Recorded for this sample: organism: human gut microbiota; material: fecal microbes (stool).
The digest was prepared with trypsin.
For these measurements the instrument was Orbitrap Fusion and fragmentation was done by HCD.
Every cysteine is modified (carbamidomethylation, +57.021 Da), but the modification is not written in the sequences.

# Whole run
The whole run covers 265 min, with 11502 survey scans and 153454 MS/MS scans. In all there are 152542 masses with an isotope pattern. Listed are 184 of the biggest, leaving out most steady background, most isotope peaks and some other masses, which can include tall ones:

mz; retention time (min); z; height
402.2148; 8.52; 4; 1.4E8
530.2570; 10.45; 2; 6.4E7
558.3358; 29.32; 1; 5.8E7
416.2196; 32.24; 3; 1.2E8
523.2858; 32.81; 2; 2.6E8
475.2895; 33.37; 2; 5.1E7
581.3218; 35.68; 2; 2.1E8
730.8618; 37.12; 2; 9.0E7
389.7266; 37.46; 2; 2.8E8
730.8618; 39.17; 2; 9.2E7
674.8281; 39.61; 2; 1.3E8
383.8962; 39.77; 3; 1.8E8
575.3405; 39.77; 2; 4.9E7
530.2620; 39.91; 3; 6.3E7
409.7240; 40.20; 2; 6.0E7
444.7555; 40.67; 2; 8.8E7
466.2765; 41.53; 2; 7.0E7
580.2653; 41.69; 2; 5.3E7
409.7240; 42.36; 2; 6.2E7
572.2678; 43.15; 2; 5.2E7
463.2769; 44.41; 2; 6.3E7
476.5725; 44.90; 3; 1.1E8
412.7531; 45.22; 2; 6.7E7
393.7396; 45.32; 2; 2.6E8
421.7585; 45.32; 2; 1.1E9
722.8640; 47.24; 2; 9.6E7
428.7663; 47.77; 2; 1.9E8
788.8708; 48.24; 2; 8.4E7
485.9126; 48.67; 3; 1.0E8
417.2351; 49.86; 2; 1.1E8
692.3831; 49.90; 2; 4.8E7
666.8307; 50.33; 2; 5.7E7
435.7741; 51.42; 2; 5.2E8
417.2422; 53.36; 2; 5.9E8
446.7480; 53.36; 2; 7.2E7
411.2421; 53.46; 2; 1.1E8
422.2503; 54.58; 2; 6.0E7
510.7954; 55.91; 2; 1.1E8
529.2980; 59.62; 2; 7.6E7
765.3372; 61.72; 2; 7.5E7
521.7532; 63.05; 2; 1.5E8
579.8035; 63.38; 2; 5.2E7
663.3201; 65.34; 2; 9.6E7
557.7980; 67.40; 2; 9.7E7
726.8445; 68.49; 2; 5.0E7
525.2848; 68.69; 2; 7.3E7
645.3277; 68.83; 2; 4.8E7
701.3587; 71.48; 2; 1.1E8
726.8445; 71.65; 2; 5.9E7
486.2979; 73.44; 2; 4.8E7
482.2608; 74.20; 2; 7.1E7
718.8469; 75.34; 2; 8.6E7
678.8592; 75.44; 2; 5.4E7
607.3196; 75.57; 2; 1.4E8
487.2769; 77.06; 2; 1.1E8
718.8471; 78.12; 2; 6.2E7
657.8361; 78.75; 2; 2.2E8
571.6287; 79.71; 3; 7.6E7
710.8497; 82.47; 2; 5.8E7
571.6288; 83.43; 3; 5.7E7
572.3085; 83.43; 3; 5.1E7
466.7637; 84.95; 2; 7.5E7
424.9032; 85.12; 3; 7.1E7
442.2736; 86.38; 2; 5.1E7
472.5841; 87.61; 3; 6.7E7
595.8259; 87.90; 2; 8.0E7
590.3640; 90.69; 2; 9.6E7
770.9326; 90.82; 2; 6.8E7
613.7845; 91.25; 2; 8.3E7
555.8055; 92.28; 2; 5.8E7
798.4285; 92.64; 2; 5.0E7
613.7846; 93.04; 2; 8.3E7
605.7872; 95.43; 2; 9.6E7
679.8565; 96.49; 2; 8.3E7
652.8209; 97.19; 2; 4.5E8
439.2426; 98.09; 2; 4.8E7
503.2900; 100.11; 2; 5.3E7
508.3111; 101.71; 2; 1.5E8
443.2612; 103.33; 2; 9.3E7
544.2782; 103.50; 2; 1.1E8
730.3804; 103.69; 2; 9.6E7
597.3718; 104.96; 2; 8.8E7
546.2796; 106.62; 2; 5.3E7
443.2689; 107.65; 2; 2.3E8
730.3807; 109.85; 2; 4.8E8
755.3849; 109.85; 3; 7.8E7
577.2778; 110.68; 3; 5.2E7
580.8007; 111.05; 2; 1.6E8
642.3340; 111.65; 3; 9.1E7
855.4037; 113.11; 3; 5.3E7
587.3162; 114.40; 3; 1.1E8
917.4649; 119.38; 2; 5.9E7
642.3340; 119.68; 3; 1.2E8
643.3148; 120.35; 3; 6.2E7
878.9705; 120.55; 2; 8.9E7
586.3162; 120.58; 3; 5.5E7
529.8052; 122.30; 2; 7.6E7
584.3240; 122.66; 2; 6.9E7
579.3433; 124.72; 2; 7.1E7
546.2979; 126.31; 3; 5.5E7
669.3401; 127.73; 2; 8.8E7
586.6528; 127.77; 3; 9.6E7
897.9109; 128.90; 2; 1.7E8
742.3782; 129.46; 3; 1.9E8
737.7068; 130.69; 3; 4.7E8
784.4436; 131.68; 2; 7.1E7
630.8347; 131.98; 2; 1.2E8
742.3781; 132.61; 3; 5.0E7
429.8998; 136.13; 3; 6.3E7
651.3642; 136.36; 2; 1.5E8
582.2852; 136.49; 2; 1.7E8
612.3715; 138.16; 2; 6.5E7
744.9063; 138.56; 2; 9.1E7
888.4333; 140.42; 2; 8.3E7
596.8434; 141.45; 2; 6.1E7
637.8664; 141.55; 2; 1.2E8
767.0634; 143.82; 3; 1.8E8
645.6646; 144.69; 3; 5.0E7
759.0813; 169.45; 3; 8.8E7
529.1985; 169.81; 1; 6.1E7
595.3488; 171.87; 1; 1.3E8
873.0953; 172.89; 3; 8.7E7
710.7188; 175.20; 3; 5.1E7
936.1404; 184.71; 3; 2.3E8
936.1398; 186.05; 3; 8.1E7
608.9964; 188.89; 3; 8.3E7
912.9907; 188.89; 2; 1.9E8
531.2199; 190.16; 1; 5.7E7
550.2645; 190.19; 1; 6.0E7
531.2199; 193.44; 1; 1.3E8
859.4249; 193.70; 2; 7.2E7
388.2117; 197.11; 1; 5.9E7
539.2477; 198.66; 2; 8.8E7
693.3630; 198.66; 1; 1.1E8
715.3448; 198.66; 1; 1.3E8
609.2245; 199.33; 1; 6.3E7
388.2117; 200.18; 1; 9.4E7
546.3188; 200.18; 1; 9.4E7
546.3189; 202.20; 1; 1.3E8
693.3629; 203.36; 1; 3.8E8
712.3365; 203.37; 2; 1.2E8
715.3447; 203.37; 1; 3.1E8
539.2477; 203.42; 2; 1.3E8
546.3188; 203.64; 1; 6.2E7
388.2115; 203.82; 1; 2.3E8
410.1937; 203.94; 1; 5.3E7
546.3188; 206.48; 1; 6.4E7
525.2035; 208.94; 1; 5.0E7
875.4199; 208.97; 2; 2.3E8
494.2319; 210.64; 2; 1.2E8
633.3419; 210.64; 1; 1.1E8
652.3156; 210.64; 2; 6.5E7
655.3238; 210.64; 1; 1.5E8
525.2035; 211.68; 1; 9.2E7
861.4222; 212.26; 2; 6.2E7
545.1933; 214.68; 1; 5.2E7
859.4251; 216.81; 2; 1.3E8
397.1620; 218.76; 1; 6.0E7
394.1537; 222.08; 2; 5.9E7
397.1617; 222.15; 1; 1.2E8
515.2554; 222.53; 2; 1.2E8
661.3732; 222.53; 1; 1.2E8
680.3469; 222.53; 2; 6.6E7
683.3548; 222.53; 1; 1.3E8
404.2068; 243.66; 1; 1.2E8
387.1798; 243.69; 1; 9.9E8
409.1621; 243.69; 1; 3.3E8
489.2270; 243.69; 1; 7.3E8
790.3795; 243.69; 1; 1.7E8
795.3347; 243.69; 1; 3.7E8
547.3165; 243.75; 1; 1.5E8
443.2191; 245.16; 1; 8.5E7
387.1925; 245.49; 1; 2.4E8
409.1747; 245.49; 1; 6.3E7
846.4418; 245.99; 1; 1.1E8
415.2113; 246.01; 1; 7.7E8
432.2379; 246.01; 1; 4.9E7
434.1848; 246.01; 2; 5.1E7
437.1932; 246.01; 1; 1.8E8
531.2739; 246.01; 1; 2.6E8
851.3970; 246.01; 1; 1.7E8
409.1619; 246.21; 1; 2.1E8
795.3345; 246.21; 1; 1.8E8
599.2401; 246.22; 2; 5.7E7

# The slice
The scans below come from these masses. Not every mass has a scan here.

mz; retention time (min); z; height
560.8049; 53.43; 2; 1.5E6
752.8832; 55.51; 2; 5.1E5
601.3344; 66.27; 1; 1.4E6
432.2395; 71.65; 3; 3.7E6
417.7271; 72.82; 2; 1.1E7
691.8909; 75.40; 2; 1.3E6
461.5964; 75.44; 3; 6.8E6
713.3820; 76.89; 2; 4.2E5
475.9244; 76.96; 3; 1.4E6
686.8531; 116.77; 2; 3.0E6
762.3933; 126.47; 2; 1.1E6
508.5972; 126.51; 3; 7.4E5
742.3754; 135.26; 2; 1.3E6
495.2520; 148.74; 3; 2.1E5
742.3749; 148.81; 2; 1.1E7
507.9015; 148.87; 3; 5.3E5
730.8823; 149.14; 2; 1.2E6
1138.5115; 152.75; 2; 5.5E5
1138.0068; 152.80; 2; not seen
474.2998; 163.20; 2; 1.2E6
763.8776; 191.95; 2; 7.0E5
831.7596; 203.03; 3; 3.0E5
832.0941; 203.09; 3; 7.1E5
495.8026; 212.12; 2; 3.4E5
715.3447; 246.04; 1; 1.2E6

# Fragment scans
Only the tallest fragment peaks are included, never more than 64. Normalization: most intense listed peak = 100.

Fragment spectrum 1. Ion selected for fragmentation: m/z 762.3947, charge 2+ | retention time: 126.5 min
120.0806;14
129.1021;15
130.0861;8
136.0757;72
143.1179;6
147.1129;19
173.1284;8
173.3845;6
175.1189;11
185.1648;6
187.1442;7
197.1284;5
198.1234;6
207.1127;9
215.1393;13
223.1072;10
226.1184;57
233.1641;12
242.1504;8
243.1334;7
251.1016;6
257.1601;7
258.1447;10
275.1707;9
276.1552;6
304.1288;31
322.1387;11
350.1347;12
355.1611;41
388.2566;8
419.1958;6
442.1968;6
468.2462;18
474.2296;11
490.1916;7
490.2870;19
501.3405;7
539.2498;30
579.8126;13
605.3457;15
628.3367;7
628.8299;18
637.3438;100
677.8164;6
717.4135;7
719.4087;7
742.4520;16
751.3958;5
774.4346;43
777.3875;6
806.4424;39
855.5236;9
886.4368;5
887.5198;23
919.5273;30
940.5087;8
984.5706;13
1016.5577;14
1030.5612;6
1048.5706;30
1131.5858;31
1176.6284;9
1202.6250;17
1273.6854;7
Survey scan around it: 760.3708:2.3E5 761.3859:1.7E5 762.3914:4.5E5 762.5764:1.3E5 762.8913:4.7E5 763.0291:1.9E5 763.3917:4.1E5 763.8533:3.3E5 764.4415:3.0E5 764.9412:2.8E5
Candidate sequences:
#1 YSPQEISAM[Oxidation]ILQK (0.99)
Annotated peaks: y11++ at 637.3438; immonium Y at 136.0757; internal-PQ at 226.1184; internal-PQE at 355.1611; y7 at 806.4424; y8 at 919.5273; y9 at 1048.5706; y1 at 147.1129; internal-PQEI at 468.2462; y11-NH3++ at 628.8299; y11-CH4SO++ at 605.3457; y1-H2O at 129.1021; y10-H2O++ at 579.8126; internal-EI-CO at 215.1393; y9-CH4SO at 984.5706; a2 at 223.1072; y2-NH3 at 258.1447; y10 at 1176.6284; y8-CH4SO at 855.5236; y2 at 275.1707; y1-NH3 at 130.0861; y3 at 388.2566; internal-LQ at 242.1504; y11 at 1273.6854; y6 at 719.4087; internal-EI at 243.1334; y4 at 501.3405; y11-H2O++ at 628.3367; y2-H2O at 257.1601; internal-ISAM[Oxidation] at 419.1958; internal-PQ-CO at 198.1234; b2 at 251.1016; y9-H2O at 1030.5612

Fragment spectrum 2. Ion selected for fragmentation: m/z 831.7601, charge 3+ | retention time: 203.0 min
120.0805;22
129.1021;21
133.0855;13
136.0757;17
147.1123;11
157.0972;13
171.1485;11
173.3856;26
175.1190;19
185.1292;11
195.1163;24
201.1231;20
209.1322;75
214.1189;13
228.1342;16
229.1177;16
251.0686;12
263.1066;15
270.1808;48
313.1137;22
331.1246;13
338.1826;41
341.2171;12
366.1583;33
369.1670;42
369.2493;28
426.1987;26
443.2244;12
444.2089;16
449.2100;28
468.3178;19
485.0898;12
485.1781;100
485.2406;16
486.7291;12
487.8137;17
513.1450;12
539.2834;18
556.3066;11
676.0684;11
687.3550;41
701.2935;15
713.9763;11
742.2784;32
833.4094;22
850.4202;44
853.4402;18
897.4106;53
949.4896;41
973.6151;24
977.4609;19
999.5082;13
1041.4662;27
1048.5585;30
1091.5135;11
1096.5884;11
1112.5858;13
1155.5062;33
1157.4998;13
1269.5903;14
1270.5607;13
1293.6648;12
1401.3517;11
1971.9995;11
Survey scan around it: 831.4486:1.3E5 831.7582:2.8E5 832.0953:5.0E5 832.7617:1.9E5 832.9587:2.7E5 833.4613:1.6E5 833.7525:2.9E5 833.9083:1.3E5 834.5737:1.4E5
Candidate sequences:
#1 ENSLITNVQILLNGSPVTM[Oxidation]DYR (0.90)
Annotated peaks: y7 at 897.4106; y2 at 338.1826; y10 at 1155.5062; y7++ at 449.2100; y9 at 1041.4662; b4-H2O at 426.1987; y7-CH4SO at 833.4094; b3-H2O at 313.1137; internal-QILL at 468.3178; y1 at 175.1190; b5-H2O at 539.2834; b8-H2O at 853.4402; immonium Y at 136.0757; b4 at 444.2089; y5 at 701.2935; b9 at 999.5082; b10 at 1112.5858; b3 at 331.1246; internal-VQI at 341.2171; internal-TNVQ at 443.2244; y10-CH4SO at 1091.5135

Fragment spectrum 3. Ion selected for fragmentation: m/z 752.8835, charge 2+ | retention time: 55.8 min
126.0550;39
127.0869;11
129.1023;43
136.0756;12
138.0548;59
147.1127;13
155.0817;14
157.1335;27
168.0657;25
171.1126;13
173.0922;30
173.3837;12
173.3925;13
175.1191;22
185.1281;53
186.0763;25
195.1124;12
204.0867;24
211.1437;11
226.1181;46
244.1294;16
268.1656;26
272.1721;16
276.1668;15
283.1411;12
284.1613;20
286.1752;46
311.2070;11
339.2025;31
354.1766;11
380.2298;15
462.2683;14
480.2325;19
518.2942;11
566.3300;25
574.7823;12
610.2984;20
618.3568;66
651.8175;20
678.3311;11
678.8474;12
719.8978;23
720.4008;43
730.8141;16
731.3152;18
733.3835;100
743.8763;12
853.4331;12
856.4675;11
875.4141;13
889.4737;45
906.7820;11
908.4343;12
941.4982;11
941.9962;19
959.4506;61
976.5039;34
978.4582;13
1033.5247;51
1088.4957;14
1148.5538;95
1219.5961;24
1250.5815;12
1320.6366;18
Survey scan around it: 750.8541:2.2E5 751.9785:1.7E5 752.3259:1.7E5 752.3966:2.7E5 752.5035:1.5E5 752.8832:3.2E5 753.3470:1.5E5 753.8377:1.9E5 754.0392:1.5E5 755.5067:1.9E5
Candidate sequences:
#1 IATADGSGVDGVSVTR (0.99)
Annotated peaks: y7 at 733.3835; y12 at 1148.5538; y6 at 618.3568; b2 at 185.1281; y11 at 1033.5247; internal-ATA-H2O at 226.1181; b3 at 286.1752; y9 at 889.4737; y10 at 976.5039; b4-H2O at 339.2025; internal-AT at 173.0922; a2 at 157.1335; b3-H2O at 268.1656; y13 at 1219.5961; y1 at 175.1191; y13++ at 610.2984; y14-H2O++ at 651.8175; y14 at 1320.6366; internal-ATA at 244.1294; y2 at 276.1668; y4 at 462.2683; internal-AT-H2O at 155.0817; p-H2O++ at 743.8763; y12++ at 574.7823

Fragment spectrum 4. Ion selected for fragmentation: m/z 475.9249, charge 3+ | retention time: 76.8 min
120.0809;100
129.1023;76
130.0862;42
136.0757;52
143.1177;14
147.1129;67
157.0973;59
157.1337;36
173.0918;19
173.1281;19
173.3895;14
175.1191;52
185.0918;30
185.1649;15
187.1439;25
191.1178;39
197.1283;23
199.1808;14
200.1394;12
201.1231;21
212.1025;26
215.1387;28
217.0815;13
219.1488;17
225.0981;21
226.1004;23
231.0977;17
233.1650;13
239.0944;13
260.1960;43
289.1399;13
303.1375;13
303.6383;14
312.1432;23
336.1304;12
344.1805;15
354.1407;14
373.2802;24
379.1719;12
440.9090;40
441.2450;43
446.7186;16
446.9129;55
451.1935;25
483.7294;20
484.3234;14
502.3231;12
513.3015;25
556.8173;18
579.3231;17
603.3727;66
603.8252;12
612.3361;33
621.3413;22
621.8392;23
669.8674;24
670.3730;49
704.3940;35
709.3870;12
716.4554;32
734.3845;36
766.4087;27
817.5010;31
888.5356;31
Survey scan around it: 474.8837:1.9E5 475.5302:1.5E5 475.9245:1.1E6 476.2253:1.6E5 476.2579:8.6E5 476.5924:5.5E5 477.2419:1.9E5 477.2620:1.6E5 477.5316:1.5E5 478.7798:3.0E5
Candidate sequences:
#1 SPESHATITELLK (0.99)
Annotated peaks: y1-H2O at 129.1023; y1 at 147.1129; y5 at 603.3727; a2 at 157.0973; y12+++ at 446.9129; y2 at 260.1960; y1-NH3 at 130.0862; y11-H2O++ at 612.3361; y6 at 716.4554; y7 at 817.5010; y8 at 888.5356; b2 at 185.0918; internal-PESH at 451.1935; y9++ at 513.3015; y3++ at 187.1439; y12++ at 669.8674; y3 at 373.2802; y11++ isotope at 621.8392; y11++ at 621.3413; y10++ at 556.8173; internal-ITE at 344.1805; internal-ESH at 354.1407; y4 at 502.3231; internal-ESH-H2O at 336.1304

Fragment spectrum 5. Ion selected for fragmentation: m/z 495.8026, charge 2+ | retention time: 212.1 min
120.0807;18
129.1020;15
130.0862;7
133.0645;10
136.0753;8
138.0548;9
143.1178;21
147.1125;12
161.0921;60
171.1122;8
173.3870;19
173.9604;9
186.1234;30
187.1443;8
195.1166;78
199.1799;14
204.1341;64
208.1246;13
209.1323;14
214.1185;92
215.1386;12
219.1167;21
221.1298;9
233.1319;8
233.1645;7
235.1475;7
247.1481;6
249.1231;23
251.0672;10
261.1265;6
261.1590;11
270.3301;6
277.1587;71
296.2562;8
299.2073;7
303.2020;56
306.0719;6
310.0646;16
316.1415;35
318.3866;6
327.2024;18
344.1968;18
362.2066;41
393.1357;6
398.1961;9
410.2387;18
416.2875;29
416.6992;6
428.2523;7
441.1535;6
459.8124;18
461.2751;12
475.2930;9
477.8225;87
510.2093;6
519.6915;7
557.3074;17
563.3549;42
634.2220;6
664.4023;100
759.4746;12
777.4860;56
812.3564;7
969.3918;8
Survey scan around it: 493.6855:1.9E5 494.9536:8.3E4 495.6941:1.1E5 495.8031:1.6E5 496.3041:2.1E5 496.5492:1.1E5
Candidate sequences:
#1 [Carbamyl]-GLLTFLVGK (0.90)
Annotated peaks: y6 at 664.4023; b2 at 214.1185; y2 at 204.1341; y3 at 303.2020; y7 at 777.4860; y5 at 563.3549; internal-LTF at 362.2066; a2 at 186.1234; y4 at 416.2875; internal-TF at 249.1231; b3 at 327.2024; b4-H2O at 410.2387; immonium F at 120.0807; internal-LTF-H2O at 344.1968; b5-H2O at 557.3074; y1-H2O at 129.1020; y7-H2O at 759.4746; internal-LT at 215.1386; y1 at 147.1125; internal-TFLV at 461.2751; internal-FL at 261.1590; internal-TF-CO at 221.1298; internal-LLTF at 475.2930; internal-LT-CO at 187.1443; b4 at 428.2523; y1-NH3 at 130.0862; internal-FL-CO at 233.1645; a3 at 299.2073

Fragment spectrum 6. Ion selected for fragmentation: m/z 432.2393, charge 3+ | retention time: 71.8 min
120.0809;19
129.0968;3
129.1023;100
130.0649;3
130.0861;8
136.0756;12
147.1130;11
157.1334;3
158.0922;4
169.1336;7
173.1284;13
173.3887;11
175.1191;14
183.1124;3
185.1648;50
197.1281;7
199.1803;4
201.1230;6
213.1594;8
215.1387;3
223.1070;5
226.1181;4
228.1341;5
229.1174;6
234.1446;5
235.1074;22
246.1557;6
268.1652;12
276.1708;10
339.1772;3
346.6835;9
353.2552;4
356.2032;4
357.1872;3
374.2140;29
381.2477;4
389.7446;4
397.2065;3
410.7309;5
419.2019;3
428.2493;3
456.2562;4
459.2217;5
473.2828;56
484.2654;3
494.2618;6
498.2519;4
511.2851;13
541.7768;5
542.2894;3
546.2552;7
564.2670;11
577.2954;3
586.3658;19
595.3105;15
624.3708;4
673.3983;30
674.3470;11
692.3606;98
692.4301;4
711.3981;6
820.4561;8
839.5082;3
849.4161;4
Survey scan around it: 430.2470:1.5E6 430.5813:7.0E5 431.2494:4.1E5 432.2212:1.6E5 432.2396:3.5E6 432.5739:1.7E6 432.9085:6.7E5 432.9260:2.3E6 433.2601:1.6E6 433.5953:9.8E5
Candidate sequences:
#1 VLDITEKIVAR and a calcium ion in place of two protons (+37.947 Da), position not fixed by the fragments (0.35)
Annotated peaks: a2 at 185.1648; y1 at 175.1191; b2 at 213.1594; y2 at 246.1557; y9++ at 541.7768; y1-NH3 at 158.0922; b7++ at 419.2019; y8++ at 484.2654

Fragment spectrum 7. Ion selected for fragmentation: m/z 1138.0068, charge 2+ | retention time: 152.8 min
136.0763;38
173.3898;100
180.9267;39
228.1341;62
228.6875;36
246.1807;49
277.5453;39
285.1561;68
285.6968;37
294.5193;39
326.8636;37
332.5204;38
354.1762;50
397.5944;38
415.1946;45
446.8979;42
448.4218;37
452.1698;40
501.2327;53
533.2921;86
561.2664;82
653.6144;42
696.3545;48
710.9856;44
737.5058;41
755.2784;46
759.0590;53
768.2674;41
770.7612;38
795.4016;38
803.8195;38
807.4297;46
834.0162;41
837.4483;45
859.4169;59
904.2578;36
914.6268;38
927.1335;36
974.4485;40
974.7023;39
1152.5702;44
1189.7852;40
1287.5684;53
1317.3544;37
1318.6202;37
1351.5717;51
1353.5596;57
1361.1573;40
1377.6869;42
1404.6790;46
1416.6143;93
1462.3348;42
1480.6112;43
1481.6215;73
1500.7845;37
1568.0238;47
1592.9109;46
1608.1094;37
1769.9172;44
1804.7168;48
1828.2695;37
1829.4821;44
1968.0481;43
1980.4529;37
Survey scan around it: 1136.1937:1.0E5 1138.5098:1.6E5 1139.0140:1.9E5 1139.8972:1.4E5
Candidate sequences:
#1 INGFTYVETEM[Oxidation]DYYTGEVK (0.95)
Annotated peaks: y12-CH4SO at 1416.6143; y5 at 533.2921; y12 isotope at 1481.6215; b3 at 285.1561; b2 at 228.1341; y7 at 859.4169; y11-CH4SO at 1287.5684; y11 at 1351.5717; y2 at 246.1807; y6 at 696.3545; b4-NH3 at 415.1946; y12 at 1480.6112; y8 at 974.4485; b7 at 795.4016; immonium Y at 136.0763

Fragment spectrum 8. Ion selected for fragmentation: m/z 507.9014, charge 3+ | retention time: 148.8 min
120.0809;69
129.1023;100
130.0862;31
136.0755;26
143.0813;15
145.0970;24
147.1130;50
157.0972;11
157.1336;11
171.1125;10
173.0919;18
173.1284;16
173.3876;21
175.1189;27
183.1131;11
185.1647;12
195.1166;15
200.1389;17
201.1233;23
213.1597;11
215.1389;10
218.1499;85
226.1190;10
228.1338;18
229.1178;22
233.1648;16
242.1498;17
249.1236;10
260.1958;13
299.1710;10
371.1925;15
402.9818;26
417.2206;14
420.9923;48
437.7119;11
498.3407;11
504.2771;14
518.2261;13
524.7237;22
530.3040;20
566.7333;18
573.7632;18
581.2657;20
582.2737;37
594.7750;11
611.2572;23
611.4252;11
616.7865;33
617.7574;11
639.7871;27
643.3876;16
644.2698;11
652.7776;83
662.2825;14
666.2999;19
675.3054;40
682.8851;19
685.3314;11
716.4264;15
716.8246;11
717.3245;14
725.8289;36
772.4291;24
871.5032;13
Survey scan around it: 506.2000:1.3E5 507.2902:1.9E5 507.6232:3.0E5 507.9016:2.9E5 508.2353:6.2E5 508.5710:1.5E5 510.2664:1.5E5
Candidate sequences:
#1 ATADFYQQLLDAK with a calcium ion in place of two protons (+37.947 Da); the site is not settled (0.90)
Annotated peaks: y1-H2O at 129.1023; y2 at 218.1499; immonium F at 120.0809; y1 at 147.1130; y11++ at 675.3054; y9++ at 582.2737; y12++ at 725.8289; y1-NH3 at 130.0862; y10++ at 639.7871; immonium Y at 136.0755; a2 at 145.0970; y2-NH3 at 201.1233; y11-H2O++ at 666.2999; y9-NH3++ at 573.7632; b2 at 173.0919; y2-H2O at 200.1389; y12-H2O++ isotope at 717.3245; y12-H2O++ at 716.8246; b3-H2O at 226.1190

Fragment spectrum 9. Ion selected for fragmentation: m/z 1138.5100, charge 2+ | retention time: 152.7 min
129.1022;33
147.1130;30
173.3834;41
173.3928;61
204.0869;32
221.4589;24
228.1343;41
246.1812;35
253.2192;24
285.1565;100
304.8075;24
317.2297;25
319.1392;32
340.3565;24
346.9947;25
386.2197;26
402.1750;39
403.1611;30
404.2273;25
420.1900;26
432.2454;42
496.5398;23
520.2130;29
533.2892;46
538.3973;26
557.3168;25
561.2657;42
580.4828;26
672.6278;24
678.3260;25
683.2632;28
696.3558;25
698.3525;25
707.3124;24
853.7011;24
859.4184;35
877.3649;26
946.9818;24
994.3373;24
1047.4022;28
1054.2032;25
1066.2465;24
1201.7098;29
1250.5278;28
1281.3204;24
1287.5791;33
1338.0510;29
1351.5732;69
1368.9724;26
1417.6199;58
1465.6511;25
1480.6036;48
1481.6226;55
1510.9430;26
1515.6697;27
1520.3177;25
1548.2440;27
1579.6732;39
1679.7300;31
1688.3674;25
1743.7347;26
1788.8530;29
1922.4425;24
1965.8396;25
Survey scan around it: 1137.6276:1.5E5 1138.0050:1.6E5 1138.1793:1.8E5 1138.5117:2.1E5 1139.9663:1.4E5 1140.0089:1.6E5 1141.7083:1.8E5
Candidate sequences:
#1 INGFTYVETEM[Oxidation]DYYTGEVK via the M+1 peak (0.99)
Annotated peaks: b3 at 285.1565; y11 at 1351.5732; y12 at 1480.6036; y5 at 533.2892; y4 at 432.2454; b2 at 228.1343; b13 at 1579.6732; y7 at 859.4184; y2 at 246.1812; y11-CH4SO at 1287.5791; y1-H2O at 129.1022; internal-NGF at 319.1392; y1 at 147.1130; y10 at 1250.5278; b13-CH4SO at 1515.6697; internal-NGFT at 420.1900; y6 at 696.3558; b17-CH4SO at 1965.8396; b6-H2O at 678.3260

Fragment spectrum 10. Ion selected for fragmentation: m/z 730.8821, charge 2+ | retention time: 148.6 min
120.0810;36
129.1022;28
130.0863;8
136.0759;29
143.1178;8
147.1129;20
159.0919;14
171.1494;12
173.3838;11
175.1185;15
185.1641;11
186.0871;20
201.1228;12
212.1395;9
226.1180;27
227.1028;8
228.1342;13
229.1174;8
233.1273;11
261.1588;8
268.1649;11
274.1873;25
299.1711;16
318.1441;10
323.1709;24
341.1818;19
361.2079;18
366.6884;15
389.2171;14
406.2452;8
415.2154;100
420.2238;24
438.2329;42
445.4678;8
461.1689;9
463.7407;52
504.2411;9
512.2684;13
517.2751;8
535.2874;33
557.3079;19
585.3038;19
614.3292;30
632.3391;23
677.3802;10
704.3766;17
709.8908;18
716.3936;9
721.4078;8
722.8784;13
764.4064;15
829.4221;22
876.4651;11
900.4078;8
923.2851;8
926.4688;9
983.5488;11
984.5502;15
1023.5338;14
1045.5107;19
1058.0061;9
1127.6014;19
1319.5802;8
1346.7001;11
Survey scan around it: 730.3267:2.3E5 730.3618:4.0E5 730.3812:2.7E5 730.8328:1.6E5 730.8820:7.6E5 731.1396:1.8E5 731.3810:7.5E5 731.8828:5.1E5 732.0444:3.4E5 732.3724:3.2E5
Candidate sequences:
#1 PYGPGIFPPPPPQP (0.90)
Annotated peaks: y4 at 438.2329; immonium F at 120.0810; y5 at 535.2874; internal-PPPPPQ at 614.3292; immonium Y at 136.0759; y2-H2O at 226.1180; y3-H2O at 323.1709; y4-H2O at 420.2238; y6 at 632.3391; b8 at 829.4221; y3 at 341.1818; b6 at 585.3038; a6 at 557.3079; b10 at 1023.5338; internal-PPPP at 389.2171; a2 at 233.1273; internal-PGI at 268.1649; y8 at 876.4651; b3 at 318.1441; b9 at 926.4688; internal-PPPPQ at 517.2751; y2-NH3 at 227.1028

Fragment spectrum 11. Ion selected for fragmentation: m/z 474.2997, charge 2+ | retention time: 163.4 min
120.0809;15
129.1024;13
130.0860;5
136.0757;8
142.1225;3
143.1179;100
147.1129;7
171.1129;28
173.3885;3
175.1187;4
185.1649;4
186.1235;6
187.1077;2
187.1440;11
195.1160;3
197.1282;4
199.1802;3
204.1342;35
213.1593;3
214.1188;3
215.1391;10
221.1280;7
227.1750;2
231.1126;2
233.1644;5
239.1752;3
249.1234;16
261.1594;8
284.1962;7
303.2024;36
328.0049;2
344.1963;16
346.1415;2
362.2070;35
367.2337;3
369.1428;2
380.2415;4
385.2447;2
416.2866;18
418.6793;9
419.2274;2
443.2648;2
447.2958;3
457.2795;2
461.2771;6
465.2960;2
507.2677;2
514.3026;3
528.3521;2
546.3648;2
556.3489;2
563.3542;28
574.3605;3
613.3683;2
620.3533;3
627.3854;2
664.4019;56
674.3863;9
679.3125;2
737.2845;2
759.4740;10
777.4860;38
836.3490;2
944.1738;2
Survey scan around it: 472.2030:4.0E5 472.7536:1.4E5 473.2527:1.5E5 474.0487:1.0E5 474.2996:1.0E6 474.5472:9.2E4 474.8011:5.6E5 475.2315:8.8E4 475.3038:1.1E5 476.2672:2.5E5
Compared with scan 5, the neutral mass is about 43.01 Da lighter. Recurring here: scan 5's y1, y2, y3, y4, y5, y6 and y7. Shifted by that mass: that scan's b2 to 171.1129, b3 to 284.1962, b4 to 385.2447.
Candidate sequences:
#1 GLLTFLVGK (0.99)
Annotated peaks: a2 at 143.1179; y6 at 664.4019; y7 at 777.4860; y3 at 303.2024; internal-LTF at 362.2070; y2 at 204.1342; y5 at 563.3542; b2 at 171.1129; y4 at 416.2866; internal-TF at 249.1234; internal-LTF-H2O at 344.1963; immonium F at 120.0809; y1-H2O at 129.1024; internal-LT-CO at 187.1440; y7-H2O at 759.4740; internal-LT at 215.1391; internal-FL at 261.1594; b3 at 284.1962; y1 at 147.1129; internal-TF-CO at 221.1280; internal-TFLV at 461.2771; y2-H2O at 186.1235; internal-FL-CO at 233.1644; y1-NH3 at 130.0860; internal-LV-CO at 185.1649; internal-LT-H2O at 197.1282; y7-H2O++ at 380.2415; internal-LL-CO at 199.1802; b5-H2O at 514.3026; b4-H2O at 367.2337; internal-LV at 213.1593; internal-LL at 227.1750; b6-H2O at 627.3854; internal-TF-H2O at 231.1126; b4 at 385.2447; y2-NH3 at 187.1077; p-H2O++ at 465.2960

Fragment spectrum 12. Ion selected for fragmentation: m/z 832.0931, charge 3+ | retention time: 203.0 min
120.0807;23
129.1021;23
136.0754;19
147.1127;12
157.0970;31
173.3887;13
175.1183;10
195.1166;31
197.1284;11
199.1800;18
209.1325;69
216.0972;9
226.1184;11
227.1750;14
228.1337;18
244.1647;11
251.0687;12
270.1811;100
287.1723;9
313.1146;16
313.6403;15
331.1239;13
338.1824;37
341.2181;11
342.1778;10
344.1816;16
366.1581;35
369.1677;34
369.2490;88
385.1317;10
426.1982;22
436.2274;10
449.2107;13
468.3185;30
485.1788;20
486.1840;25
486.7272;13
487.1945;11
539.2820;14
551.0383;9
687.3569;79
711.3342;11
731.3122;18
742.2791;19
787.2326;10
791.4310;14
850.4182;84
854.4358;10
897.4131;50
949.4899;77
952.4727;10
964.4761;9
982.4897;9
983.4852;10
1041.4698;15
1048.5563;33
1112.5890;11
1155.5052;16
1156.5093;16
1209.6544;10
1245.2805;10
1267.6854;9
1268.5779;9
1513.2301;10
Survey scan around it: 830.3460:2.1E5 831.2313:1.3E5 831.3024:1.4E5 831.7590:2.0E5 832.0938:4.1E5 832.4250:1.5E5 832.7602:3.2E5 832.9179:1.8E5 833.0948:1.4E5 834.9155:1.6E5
Candidate sequences:
#1 ENSLITNVQILLNGSPVTM[Oxidation]DYR via the M+1 peak (0.85)
Annotated peaks: y7 at 897.4131; y2 at 338.1824; b4-H2O at 426.1982; immonium Y at 136.0754; y10 isotope at 1156.5093; y10 at 1155.5052; b3-H2O at 313.1146; y9 at 1041.4698; b5-H2O at 539.2820; b3 at 331.1239; y7++ at 449.2107; b10 at 1112.5890; b9-NH3 isotope at 983.4852; y1 at 175.1183; b8-NH3 at 854.4358; b9-NH3 at 982.4897; a2 at 216.0972; y11 at 1268.5779

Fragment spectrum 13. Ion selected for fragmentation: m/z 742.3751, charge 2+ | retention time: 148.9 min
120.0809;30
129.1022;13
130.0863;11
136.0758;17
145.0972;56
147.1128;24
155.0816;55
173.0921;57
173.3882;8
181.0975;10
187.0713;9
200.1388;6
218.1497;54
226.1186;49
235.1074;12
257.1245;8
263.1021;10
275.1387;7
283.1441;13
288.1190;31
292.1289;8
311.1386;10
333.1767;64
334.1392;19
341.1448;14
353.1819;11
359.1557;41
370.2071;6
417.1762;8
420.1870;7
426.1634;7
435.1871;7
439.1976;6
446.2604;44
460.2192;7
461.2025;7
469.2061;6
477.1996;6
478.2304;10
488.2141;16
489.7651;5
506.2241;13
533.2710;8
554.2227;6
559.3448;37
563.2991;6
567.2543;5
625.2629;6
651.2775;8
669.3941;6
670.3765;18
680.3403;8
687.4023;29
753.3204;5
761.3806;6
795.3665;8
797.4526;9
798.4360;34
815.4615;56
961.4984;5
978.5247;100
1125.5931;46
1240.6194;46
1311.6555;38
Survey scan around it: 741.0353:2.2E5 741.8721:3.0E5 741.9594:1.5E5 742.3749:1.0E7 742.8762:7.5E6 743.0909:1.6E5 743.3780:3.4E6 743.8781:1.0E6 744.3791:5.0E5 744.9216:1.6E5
Relative to scan 8, this peptide measures about 37.95 Da lighter. Shared peaks include that scan's b2, y1 and y2. Moved by the same mass, divided by the ion's charge: scan 8's y9++ to 563.2991.
Candidate sequences:
#1 ATADFYQQLLDAK (0.99)
Annotated peaks: y8 at 978.5247; y3 at 333.1767; b2 at 173.0921; y7 at 815.4615; a2 at 145.0972; b2-H2O at 155.0816; y2 at 218.1497; b3-H2O at 226.1186; y10 at 1240.6194; y9 at 1125.5931; y4 at 446.2604; b4 at 359.1557; y11 at 1311.6555; y5 at 559.3448; y7-NH3 at 798.4360; internal-TAD at 288.1190; immonium F at 120.0809; y6 at 687.4023; y1 at 147.1128; internal-ADF at 334.1392; y6-NH3 at 670.3765; immonium Y at 136.0758; b5-H2O at 488.2141; b4-H2O at 341.1448; y1-H2O at 129.1022; b5 at 506.2241; internal-FY-CO at 283.1441; internal-DF-CO at 235.1074; y1-NH3 at 130.0863; internal-FY at 311.1386; a5 at 478.2304; internal-DF at 263.1021; internal-AD at 187.0713; y7-H2O at 797.4526; internal-YQ at 292.1289; internal-YQQL at 533.2710; b6-H2O at 651.2775; internal-QQ at 257.1245; internal-DFY at 426.1634; internal-YQQ at 420.1870; internal-TADF at 435.1871; y6-H2O at 669.3941; y2-H2O at 200.1388; internal-QQL at 370.2071; y9++ at 563.2991; internal-FYQ at 439.1976; internal-DFYQ at 554.2227; internal-FYQQ at 567.2543; y8-NH3 at 961.4984; y8++ at 489.7651

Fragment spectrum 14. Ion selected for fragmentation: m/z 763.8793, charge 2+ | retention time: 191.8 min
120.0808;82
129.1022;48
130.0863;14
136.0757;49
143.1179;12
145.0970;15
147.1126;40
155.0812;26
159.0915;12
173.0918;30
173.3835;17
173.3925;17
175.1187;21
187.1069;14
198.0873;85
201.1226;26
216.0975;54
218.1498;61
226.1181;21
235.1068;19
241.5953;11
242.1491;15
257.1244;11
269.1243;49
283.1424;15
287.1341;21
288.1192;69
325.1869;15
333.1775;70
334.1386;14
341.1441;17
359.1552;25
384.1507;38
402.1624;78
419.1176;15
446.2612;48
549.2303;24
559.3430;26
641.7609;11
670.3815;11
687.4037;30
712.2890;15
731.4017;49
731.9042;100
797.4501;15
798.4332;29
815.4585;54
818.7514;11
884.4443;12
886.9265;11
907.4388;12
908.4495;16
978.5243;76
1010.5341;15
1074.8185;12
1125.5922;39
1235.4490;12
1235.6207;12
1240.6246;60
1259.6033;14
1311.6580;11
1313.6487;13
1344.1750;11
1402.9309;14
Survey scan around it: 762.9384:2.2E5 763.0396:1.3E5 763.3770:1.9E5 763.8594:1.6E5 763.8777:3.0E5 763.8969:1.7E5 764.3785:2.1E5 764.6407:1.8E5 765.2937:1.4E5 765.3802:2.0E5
Against scan 13, this peptide measures about 43.01 Da heavier. Shared peaks include scan 13's y4, y5, y6, y7, y8, y9, y10 and y11. Shifted by that mass: scan 13's b2 to 216.0975, b4 to 402.1624, b5 to 549.2303.
Candidate sequences:
#1 [Carbamyl]-ATADFYQQLLDAK (0.90)
Annotated peaks: b2-H2O at 198.0873; immonium F at 120.0808; b4 at 402.1624; y8 at 978.5243; y3 at 333.1775; internal-TAD at 288.1192; y2 at 218.1498; y10 at 1240.6246; b2 at 216.0975; y7 at 815.4585; b3-H2O at 269.1243; immonium Y at 136.0757; y4 at 446.2612; y1-H2O at 129.1022; y1 at 147.1126; y9 at 1125.5922; b4-H2O at 384.1507; internal-TA at 173.0918; y6 at 687.4037; y7-NH3 at 798.4332; internal-TA-H2O at 155.0812; y5 at 559.3430; y2-NH3 at 201.1226; b5 at 549.2303; b3 at 287.1341; internal-TA-CO at 145.0970; y7-H2O at 797.4501; b6 at 712.2890; internal-QL at 242.1491; y1-NH3 at 130.0863; internal-ADF at 334.1386; y11 at 1311.6580; internal-QQ at 257.1244; y6-NH3 at 670.3815

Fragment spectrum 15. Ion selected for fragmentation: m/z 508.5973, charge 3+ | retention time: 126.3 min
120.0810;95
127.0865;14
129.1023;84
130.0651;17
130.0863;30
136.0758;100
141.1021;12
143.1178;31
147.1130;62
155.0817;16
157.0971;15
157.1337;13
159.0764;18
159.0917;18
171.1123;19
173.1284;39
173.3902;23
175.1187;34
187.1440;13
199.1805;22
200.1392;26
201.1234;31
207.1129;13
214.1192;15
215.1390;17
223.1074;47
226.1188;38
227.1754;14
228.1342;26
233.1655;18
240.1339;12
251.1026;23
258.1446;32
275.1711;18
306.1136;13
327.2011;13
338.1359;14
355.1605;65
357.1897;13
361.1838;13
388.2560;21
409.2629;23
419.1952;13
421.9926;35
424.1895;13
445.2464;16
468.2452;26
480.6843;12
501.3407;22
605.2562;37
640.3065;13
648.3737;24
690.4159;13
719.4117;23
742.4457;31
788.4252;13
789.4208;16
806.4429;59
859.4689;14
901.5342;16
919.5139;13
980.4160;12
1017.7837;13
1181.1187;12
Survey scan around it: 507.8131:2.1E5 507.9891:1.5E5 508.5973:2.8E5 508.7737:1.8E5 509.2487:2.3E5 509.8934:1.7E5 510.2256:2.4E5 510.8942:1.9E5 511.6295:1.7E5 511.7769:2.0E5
Same neutral mass as scan 1, in a different charge state and at about the same time. The peaks in common include scan 1's b2, y1, y2, y3, y4, y6 and y7.
Candidate sequences:
#1 YSPQEISAM[Oxidation]ILQK (0.99)
Annotated peaks: immonium Y at 136.0758; y1-H2O at 129.1023; internal-PQE at 355.1605; y1 at 147.1130; y7 at 806.4429; a2 at 223.1074; b5 at 605.2562; y2-NH3 at 258.1446; y7-CH4SO at 742.4457; y1-NH3 at 130.0863; internal-PQEI at 468.2452; y5 at 648.3737; b2 at 251.1026; y6 at 719.4117; y4 at 501.3407; y3 at 388.2560; y2 at 275.1711; internal-AM[Oxidation]IL at 445.2464; y7-NH3 at 789.4208; internal-ISAM[Oxidation] at 419.1952; internal-SAM[Oxidation] at 306.1136

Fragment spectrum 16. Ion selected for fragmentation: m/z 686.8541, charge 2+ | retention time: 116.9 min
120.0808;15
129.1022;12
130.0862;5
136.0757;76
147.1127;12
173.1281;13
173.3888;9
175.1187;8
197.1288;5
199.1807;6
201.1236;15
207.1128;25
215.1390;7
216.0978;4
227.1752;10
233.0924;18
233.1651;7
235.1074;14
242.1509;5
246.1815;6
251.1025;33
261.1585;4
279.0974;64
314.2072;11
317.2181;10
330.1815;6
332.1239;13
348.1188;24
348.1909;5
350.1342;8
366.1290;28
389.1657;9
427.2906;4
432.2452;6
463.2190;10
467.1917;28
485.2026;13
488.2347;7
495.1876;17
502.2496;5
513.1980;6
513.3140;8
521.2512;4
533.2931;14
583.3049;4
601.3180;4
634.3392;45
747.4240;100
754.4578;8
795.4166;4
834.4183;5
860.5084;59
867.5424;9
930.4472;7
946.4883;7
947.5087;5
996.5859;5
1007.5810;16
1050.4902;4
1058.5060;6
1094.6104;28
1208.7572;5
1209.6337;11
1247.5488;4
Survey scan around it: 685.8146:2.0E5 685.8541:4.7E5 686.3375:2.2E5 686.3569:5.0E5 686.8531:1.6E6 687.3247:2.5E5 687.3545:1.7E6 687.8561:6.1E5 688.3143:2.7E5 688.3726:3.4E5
Candidate sequences:
#1 YDSFIITTDAVK (0.99)
Annotated peaks: y7 at 747.4240; immonium Y at 136.0757; b2 at 279.0974; y8 at 860.5084; y6 at 634.3392; a2 at 251.1025; b3 at 366.1290; y10 at 1094.6104; internal-SF-CO at 207.1128; b3-H2O at 348.1188; b4-H2O at 495.1876; y9 at 1007.5810; immonium F at 120.0808; internal-SF at 235.1074; y5 at 533.2931; a4 at 485.2026; internal-DSF-H2O at 332.1239; y1 at 147.1127; y1-H2O at 129.1022; y11 at 1209.6337; internal-II at 227.1752; y3 at 317.2181; internal-DSFI at 463.2190; internal-TTDA at 389.1657; internal-DSF at 350.1342; internal-FI-CO at 233.1651; internal-IT at 215.1390; y4 at 432.2452; y2 at 246.1815; b4 at 513.1980; internal-II-CO at 199.1807; internal-SFI-H2O at 330.1815; internal-SFI at 348.1909; internal-IT-H2O at 197.1288; y1-NH3 at 130.0862; internal-FI at 261.1585

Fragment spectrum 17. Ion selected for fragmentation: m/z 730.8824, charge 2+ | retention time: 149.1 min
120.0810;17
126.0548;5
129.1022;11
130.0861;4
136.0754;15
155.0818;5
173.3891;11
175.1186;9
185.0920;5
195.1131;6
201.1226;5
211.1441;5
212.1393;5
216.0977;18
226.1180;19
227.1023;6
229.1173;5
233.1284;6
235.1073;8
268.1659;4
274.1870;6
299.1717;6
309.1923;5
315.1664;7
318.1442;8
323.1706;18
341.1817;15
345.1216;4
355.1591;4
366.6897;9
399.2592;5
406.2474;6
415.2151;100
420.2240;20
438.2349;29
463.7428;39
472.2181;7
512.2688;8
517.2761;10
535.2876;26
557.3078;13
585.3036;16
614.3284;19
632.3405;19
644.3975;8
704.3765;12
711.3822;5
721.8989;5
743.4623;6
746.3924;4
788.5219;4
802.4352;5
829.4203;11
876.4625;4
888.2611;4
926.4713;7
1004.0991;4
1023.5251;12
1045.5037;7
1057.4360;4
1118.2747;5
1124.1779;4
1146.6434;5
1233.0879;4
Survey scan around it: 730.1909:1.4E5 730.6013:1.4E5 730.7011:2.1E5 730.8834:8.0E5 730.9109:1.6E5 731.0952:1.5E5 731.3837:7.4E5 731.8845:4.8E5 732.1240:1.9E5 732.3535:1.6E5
The same precursor as scan 10 and at about the same time. The peaks in common include scan 10's b8, b9, b10, y3, y4, y5, y6 and y8.
Candidate sequences:
#1 PYGPGIFPPPPPQP (0.99)
Annotated peaks: y4 at 438.2349; y5 at 535.2876; y4-H2O at 420.2240; internal-PPPPPQ at 614.3284; y6 at 632.3405; y2-H2O at 226.1180; y3-H2O at 323.1706; immonium F at 120.0810; b6 at 585.3036; y3 at 341.1817; immonium Y at 136.0754; a6 at 557.3078; b10 at 1023.5251; b8 at 829.4203; internal-PPPPQ at 517.2761; b3 at 318.1442; b9 at 926.4713; b5 at 472.2181; a2 at 233.1284; y2-NH3 at 227.1023; y8 at 876.4625; internal-PGI at 268.1659

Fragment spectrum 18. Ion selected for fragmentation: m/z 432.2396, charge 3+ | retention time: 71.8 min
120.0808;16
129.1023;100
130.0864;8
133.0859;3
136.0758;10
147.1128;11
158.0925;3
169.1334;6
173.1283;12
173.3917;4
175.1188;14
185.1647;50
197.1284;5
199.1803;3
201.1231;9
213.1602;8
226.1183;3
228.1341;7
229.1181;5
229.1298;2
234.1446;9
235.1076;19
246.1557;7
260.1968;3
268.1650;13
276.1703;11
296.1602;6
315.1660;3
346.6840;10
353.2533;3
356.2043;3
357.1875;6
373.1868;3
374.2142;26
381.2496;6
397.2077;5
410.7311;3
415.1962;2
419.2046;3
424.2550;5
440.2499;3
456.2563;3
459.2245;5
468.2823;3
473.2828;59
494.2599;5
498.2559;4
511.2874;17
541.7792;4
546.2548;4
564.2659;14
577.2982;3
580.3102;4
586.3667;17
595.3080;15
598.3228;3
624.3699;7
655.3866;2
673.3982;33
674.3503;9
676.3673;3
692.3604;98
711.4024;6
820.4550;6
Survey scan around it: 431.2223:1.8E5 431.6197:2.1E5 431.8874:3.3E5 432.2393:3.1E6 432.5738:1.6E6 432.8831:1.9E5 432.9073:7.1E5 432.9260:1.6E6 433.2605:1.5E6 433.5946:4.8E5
Candidate sequences:
#1 VLDITEKIVAR and a calcium ion in place of two protons (+37.947 Da), position not fixed by the fragments (0.40)
Annotated peaks: a2 at 185.1647; y1 at 175.1188; b2 at 213.1602; y2 at 246.1557; y9++ at 541.7792; y10++ at 598.3228; y1-NH3 at 158.0925; b7++ at 419.2046; y2-NH3 at 229.1298

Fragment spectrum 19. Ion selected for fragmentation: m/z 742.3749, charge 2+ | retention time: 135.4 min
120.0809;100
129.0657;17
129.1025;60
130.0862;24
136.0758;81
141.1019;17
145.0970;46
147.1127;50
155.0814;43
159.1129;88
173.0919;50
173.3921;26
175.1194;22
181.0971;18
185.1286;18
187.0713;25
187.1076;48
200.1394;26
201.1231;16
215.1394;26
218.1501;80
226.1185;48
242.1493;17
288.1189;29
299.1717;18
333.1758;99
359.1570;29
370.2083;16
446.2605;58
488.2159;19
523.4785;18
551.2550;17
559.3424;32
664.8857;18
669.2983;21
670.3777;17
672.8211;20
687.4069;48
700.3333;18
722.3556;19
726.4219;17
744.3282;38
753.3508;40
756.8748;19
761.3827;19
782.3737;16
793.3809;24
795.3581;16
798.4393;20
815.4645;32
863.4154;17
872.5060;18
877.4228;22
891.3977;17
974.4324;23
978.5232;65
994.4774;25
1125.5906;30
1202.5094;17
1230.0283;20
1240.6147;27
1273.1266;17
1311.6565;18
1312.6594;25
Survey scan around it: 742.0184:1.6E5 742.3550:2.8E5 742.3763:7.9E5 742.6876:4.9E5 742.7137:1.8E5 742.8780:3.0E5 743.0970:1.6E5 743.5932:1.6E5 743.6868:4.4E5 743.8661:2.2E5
The same precursor as scan 13, but 13 min earlier. Shared peaks include that scan's y4, y5, y6, y7, y8, y9, y10 and y11.
Candidate sequences:
#1 ATADFYQQLLDAK (0.99)
Annotated peaks: immonium F at 120.0809; y3 at 333.1758; immonium Y at 136.0758; y2 at 218.1501; y8 at 978.5232; y1-H2O at 129.1025; y4 at 446.2605; y1 at 147.1127; b2 at 173.0919; b3-H2O at 226.1185; y6 at 687.4069; a2 at 145.0970; b2-H2O at 155.0814; y5 at 559.3424; y7 at 815.4645; y9 at 1125.5906; b4 at 359.1570; internal-TAD at 288.1189; y10 at 1240.6147; y2-H2O at 200.1394; internal-AD at 187.0713; y11 isotope at 1312.6594; y1-NH3 at 130.0862; y7-NH3 at 798.4393; b5-H2O at 488.2159; y11 at 1311.6565; internal-QL at 242.1493; y6-NH3 at 670.3777; internal-QQL at 370.2083; y2-NH3 at 201.1231

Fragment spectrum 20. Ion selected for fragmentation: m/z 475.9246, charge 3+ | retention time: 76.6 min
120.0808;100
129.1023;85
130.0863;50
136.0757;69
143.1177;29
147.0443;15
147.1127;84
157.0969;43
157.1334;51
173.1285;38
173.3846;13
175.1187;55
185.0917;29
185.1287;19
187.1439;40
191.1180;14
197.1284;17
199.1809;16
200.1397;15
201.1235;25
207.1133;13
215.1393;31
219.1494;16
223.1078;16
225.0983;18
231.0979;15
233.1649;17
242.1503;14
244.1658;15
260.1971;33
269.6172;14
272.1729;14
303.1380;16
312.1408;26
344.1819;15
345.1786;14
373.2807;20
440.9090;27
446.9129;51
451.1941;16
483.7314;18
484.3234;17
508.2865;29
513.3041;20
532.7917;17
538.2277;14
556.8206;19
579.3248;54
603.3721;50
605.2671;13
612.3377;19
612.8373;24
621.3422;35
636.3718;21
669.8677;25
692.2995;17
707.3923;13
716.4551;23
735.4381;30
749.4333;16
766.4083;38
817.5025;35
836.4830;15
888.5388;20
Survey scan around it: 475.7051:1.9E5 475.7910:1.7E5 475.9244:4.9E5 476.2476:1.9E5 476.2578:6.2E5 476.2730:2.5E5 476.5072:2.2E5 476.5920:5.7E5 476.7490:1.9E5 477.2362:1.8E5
The same precursor as scan 4 and at about the same time. Recurring here: that scan's y6, y7, y8, y9++, y10++, y11++, y12++ and y12+++.
Candidate sequences:
#1 SPESHATITELLK (0.99)
Annotated peaks: y1-H2O at 129.1023; y1 at 147.1127; y12+++ at 446.9129; y5 at 603.3721; y1-NH3 at 130.0863; a2 at 157.0969; y3++ at 187.1439; y11++ at 621.3422; y7 at 817.5025; y2 at 260.1971; b2 at 185.0917; y12++ at 669.8677; y11-H2O++ isotope at 612.8373; y6 at 716.4551; y9++ at 513.3041; y3 at 373.2807; y8 at 888.5388; y10++ at 556.8206; y11-H2O++ at 612.3377; b7-H2O at 692.2995; internal-PESH at 451.1941; internal-ITE at 344.1819; b5++ at 269.6172; b5 at 538.2277

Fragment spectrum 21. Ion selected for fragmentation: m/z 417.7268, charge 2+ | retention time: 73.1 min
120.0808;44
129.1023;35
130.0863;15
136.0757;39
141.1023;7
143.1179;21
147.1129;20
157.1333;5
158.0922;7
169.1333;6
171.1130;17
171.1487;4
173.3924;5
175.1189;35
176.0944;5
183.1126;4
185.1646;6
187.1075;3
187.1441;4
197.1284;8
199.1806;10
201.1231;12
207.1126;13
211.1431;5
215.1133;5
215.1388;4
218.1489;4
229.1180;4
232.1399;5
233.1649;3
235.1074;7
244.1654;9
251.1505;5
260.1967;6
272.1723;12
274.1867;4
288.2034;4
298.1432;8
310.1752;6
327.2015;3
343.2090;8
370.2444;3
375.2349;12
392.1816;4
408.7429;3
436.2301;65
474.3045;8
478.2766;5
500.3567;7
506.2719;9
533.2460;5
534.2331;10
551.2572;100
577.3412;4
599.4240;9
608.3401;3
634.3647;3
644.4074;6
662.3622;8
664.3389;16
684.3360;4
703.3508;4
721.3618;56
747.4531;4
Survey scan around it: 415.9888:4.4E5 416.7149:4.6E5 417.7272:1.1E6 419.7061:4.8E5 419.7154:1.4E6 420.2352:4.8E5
Candidate sequences:
#1 IGLDGFGR (0.99)
Annotated peaks: y5 at 551.2572; y4 at 436.2301; y7 at 721.3618; immonium F at 120.0808; y1 at 175.1189; a2 at 143.1179; b2 at 171.1130; y6 at 664.3389; internal-LD-CO at 201.1231; y5-NH3 at 534.2331; y1-NH3 at 158.0922; y2 at 232.1399; y2-NH3 at 215.1133; y5-H2O at 533.2460; y7-H2O at 703.3508; internal-LD at 229.1180

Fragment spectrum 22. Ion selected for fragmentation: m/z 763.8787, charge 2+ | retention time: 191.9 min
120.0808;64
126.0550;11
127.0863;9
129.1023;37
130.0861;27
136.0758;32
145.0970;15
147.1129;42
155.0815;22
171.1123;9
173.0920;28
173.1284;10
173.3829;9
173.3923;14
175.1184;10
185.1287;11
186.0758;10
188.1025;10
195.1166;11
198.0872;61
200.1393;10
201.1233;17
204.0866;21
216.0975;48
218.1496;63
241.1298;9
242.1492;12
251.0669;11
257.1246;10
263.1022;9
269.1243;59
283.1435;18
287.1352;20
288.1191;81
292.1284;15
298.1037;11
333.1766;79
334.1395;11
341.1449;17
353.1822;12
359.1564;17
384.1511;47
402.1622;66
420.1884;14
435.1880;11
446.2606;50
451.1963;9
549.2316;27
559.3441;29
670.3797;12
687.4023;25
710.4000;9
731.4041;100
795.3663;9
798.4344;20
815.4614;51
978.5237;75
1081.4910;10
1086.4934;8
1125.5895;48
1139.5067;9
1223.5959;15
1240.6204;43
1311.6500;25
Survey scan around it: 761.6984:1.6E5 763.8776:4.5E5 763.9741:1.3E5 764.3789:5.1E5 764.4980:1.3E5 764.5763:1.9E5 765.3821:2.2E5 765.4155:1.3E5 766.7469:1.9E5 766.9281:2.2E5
The same precursor as scan 14 and at about the same time. The peaks in common include that scan's y4, y5, y6, y7, y8, y9, y10 and y11.
Candidate sequences:
#1 [Carbamyl]-ATADFYQQLLDAK (0.90)
Annotated peaks: internal-TAD at 288.1191; y3 at 333.1766; y8 at 978.5237; b4 at 402.1622; immonium F at 120.0808; y2 at 218.1496; b2-H2O at 198.0872; b3-H2O at 269.1243; y7 at 815.4614; y4 at 446.2606; b2 at 216.0975; y9 at 1125.5895; b4-H2O at 384.1511; y10 at 1240.6204; y1 at 147.1129; y1-H2O at 129.1023; immonium Y at 136.0758; y5 at 559.3441; internal-TA at 173.0920; y1-NH3 at 130.0861; b5 at 549.2316; y6 at 687.4023; y11 at 1311.6500; internal-TA-H2O at 155.0815; y7-NH3 at 798.4344; b3 at 287.1352; y2-NH3 at 201.1233; internal-TA-CO at 145.0970; y10-NH3 at 1223.5959; internal-YQ at 292.1284; internal-YQQ at 420.1884; y6-NH3 at 670.3797; internal-QL at 242.1492; internal-ADF at 334.1395; internal-TADF at 435.1880; internal-QQ at 257.1246; y2-H2O at 200.1393; b9 at 1081.4910; a2 at 188.1025; internal-DF at 263.1022

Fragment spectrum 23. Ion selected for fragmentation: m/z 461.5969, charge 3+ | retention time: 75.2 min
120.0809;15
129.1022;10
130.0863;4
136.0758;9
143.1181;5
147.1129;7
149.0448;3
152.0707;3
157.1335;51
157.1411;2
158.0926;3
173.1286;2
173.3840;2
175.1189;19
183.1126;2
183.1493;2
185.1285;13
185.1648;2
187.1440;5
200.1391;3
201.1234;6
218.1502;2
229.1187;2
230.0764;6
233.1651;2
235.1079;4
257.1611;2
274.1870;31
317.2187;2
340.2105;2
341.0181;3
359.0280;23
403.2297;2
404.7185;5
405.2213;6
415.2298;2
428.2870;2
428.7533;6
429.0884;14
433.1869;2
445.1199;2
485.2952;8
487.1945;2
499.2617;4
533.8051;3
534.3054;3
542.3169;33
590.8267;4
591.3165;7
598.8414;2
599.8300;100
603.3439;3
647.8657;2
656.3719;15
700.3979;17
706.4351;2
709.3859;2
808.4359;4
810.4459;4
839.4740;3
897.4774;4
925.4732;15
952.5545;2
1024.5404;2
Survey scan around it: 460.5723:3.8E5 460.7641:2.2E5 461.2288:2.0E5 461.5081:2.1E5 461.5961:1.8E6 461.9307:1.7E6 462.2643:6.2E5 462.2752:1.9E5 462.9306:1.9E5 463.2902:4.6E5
Candidate sequences:
#1 ALDNIRPSLEVR (0.99)
Annotated peaks: y10++ at 599.8300; a2 at 157.1335; y9++ at 542.3169; y2 at 274.1870; y1 at 175.1189; y6 at 700.3979; y11++ at 656.3719; b2 at 185.1285; y8++ at 485.2952; y10-NH3++ at 591.3165; internal-DN at 230.0764; internal-SL at 201.1234; y7++ at 428.7533; y10-H2O++ at 590.8267; internal-DNIR at 499.2617; y7-NH3 at 839.4740; y9-NH3++ isotope at 534.3054; y1-NH3 at 158.0926; y9-NH3++ at 533.8051; y5 at 603.3439; internal-SL-CO at 173.1286; y2-NH3 at 257.1611; y3 at 403.2297; internal-SL-H2O at 183.1126; y8-NH3 at 952.5545; internal-LD at 229.1187

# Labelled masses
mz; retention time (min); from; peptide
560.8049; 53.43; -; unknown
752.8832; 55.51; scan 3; IATADGSGVDGVSVTR
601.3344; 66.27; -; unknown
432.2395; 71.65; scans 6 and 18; VLDITEKIVAR with a calcium ion in place of two protons (+37.947 Da) (unlocalised) (only a guess)
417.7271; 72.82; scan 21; IGLDGFGR
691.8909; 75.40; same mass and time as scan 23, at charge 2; ALDNIRPSLEVR
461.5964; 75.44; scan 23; ALDNIRPSLEVR
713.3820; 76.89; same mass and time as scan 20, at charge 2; SPESHATITELLK
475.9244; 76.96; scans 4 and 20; SPESHATITELLK
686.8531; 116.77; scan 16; YDSFIITTDAVK
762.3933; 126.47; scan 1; YSPQEISAM[Oxidation]ILQK
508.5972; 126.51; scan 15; YSPQEISAM[Oxidation]ILQK
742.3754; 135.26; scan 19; ATADFYQQLLDAK
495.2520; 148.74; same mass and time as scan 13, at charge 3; ATADFYQQLLDAK
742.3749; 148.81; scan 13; ATADFYQQLLDAK
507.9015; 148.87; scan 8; ATADFYQQLLDAK with a calcium ion in place of two protons (+37.947 Da); the site is not settled
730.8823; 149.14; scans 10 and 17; PYGPGIFPPPPPQP
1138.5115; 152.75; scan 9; INGFTYVETEM[Oxidation]DYYTGEVK via the M+1 peak
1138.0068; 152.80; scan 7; INGFTYVETEM[Oxidation]DYYTGEVK
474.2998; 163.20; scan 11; GLLTFLVGK
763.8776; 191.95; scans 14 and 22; [Carbamyl]-ATADFYQQLLDAK
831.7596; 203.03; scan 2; ENSLITNVQILLNGSPVTM[Oxidation]DYR
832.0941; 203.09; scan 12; ENSLITNVQILLNGSPVTM[Oxidation]DYR via the M+1 peak
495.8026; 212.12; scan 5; [Carbamyl]-GLLTFLVGK
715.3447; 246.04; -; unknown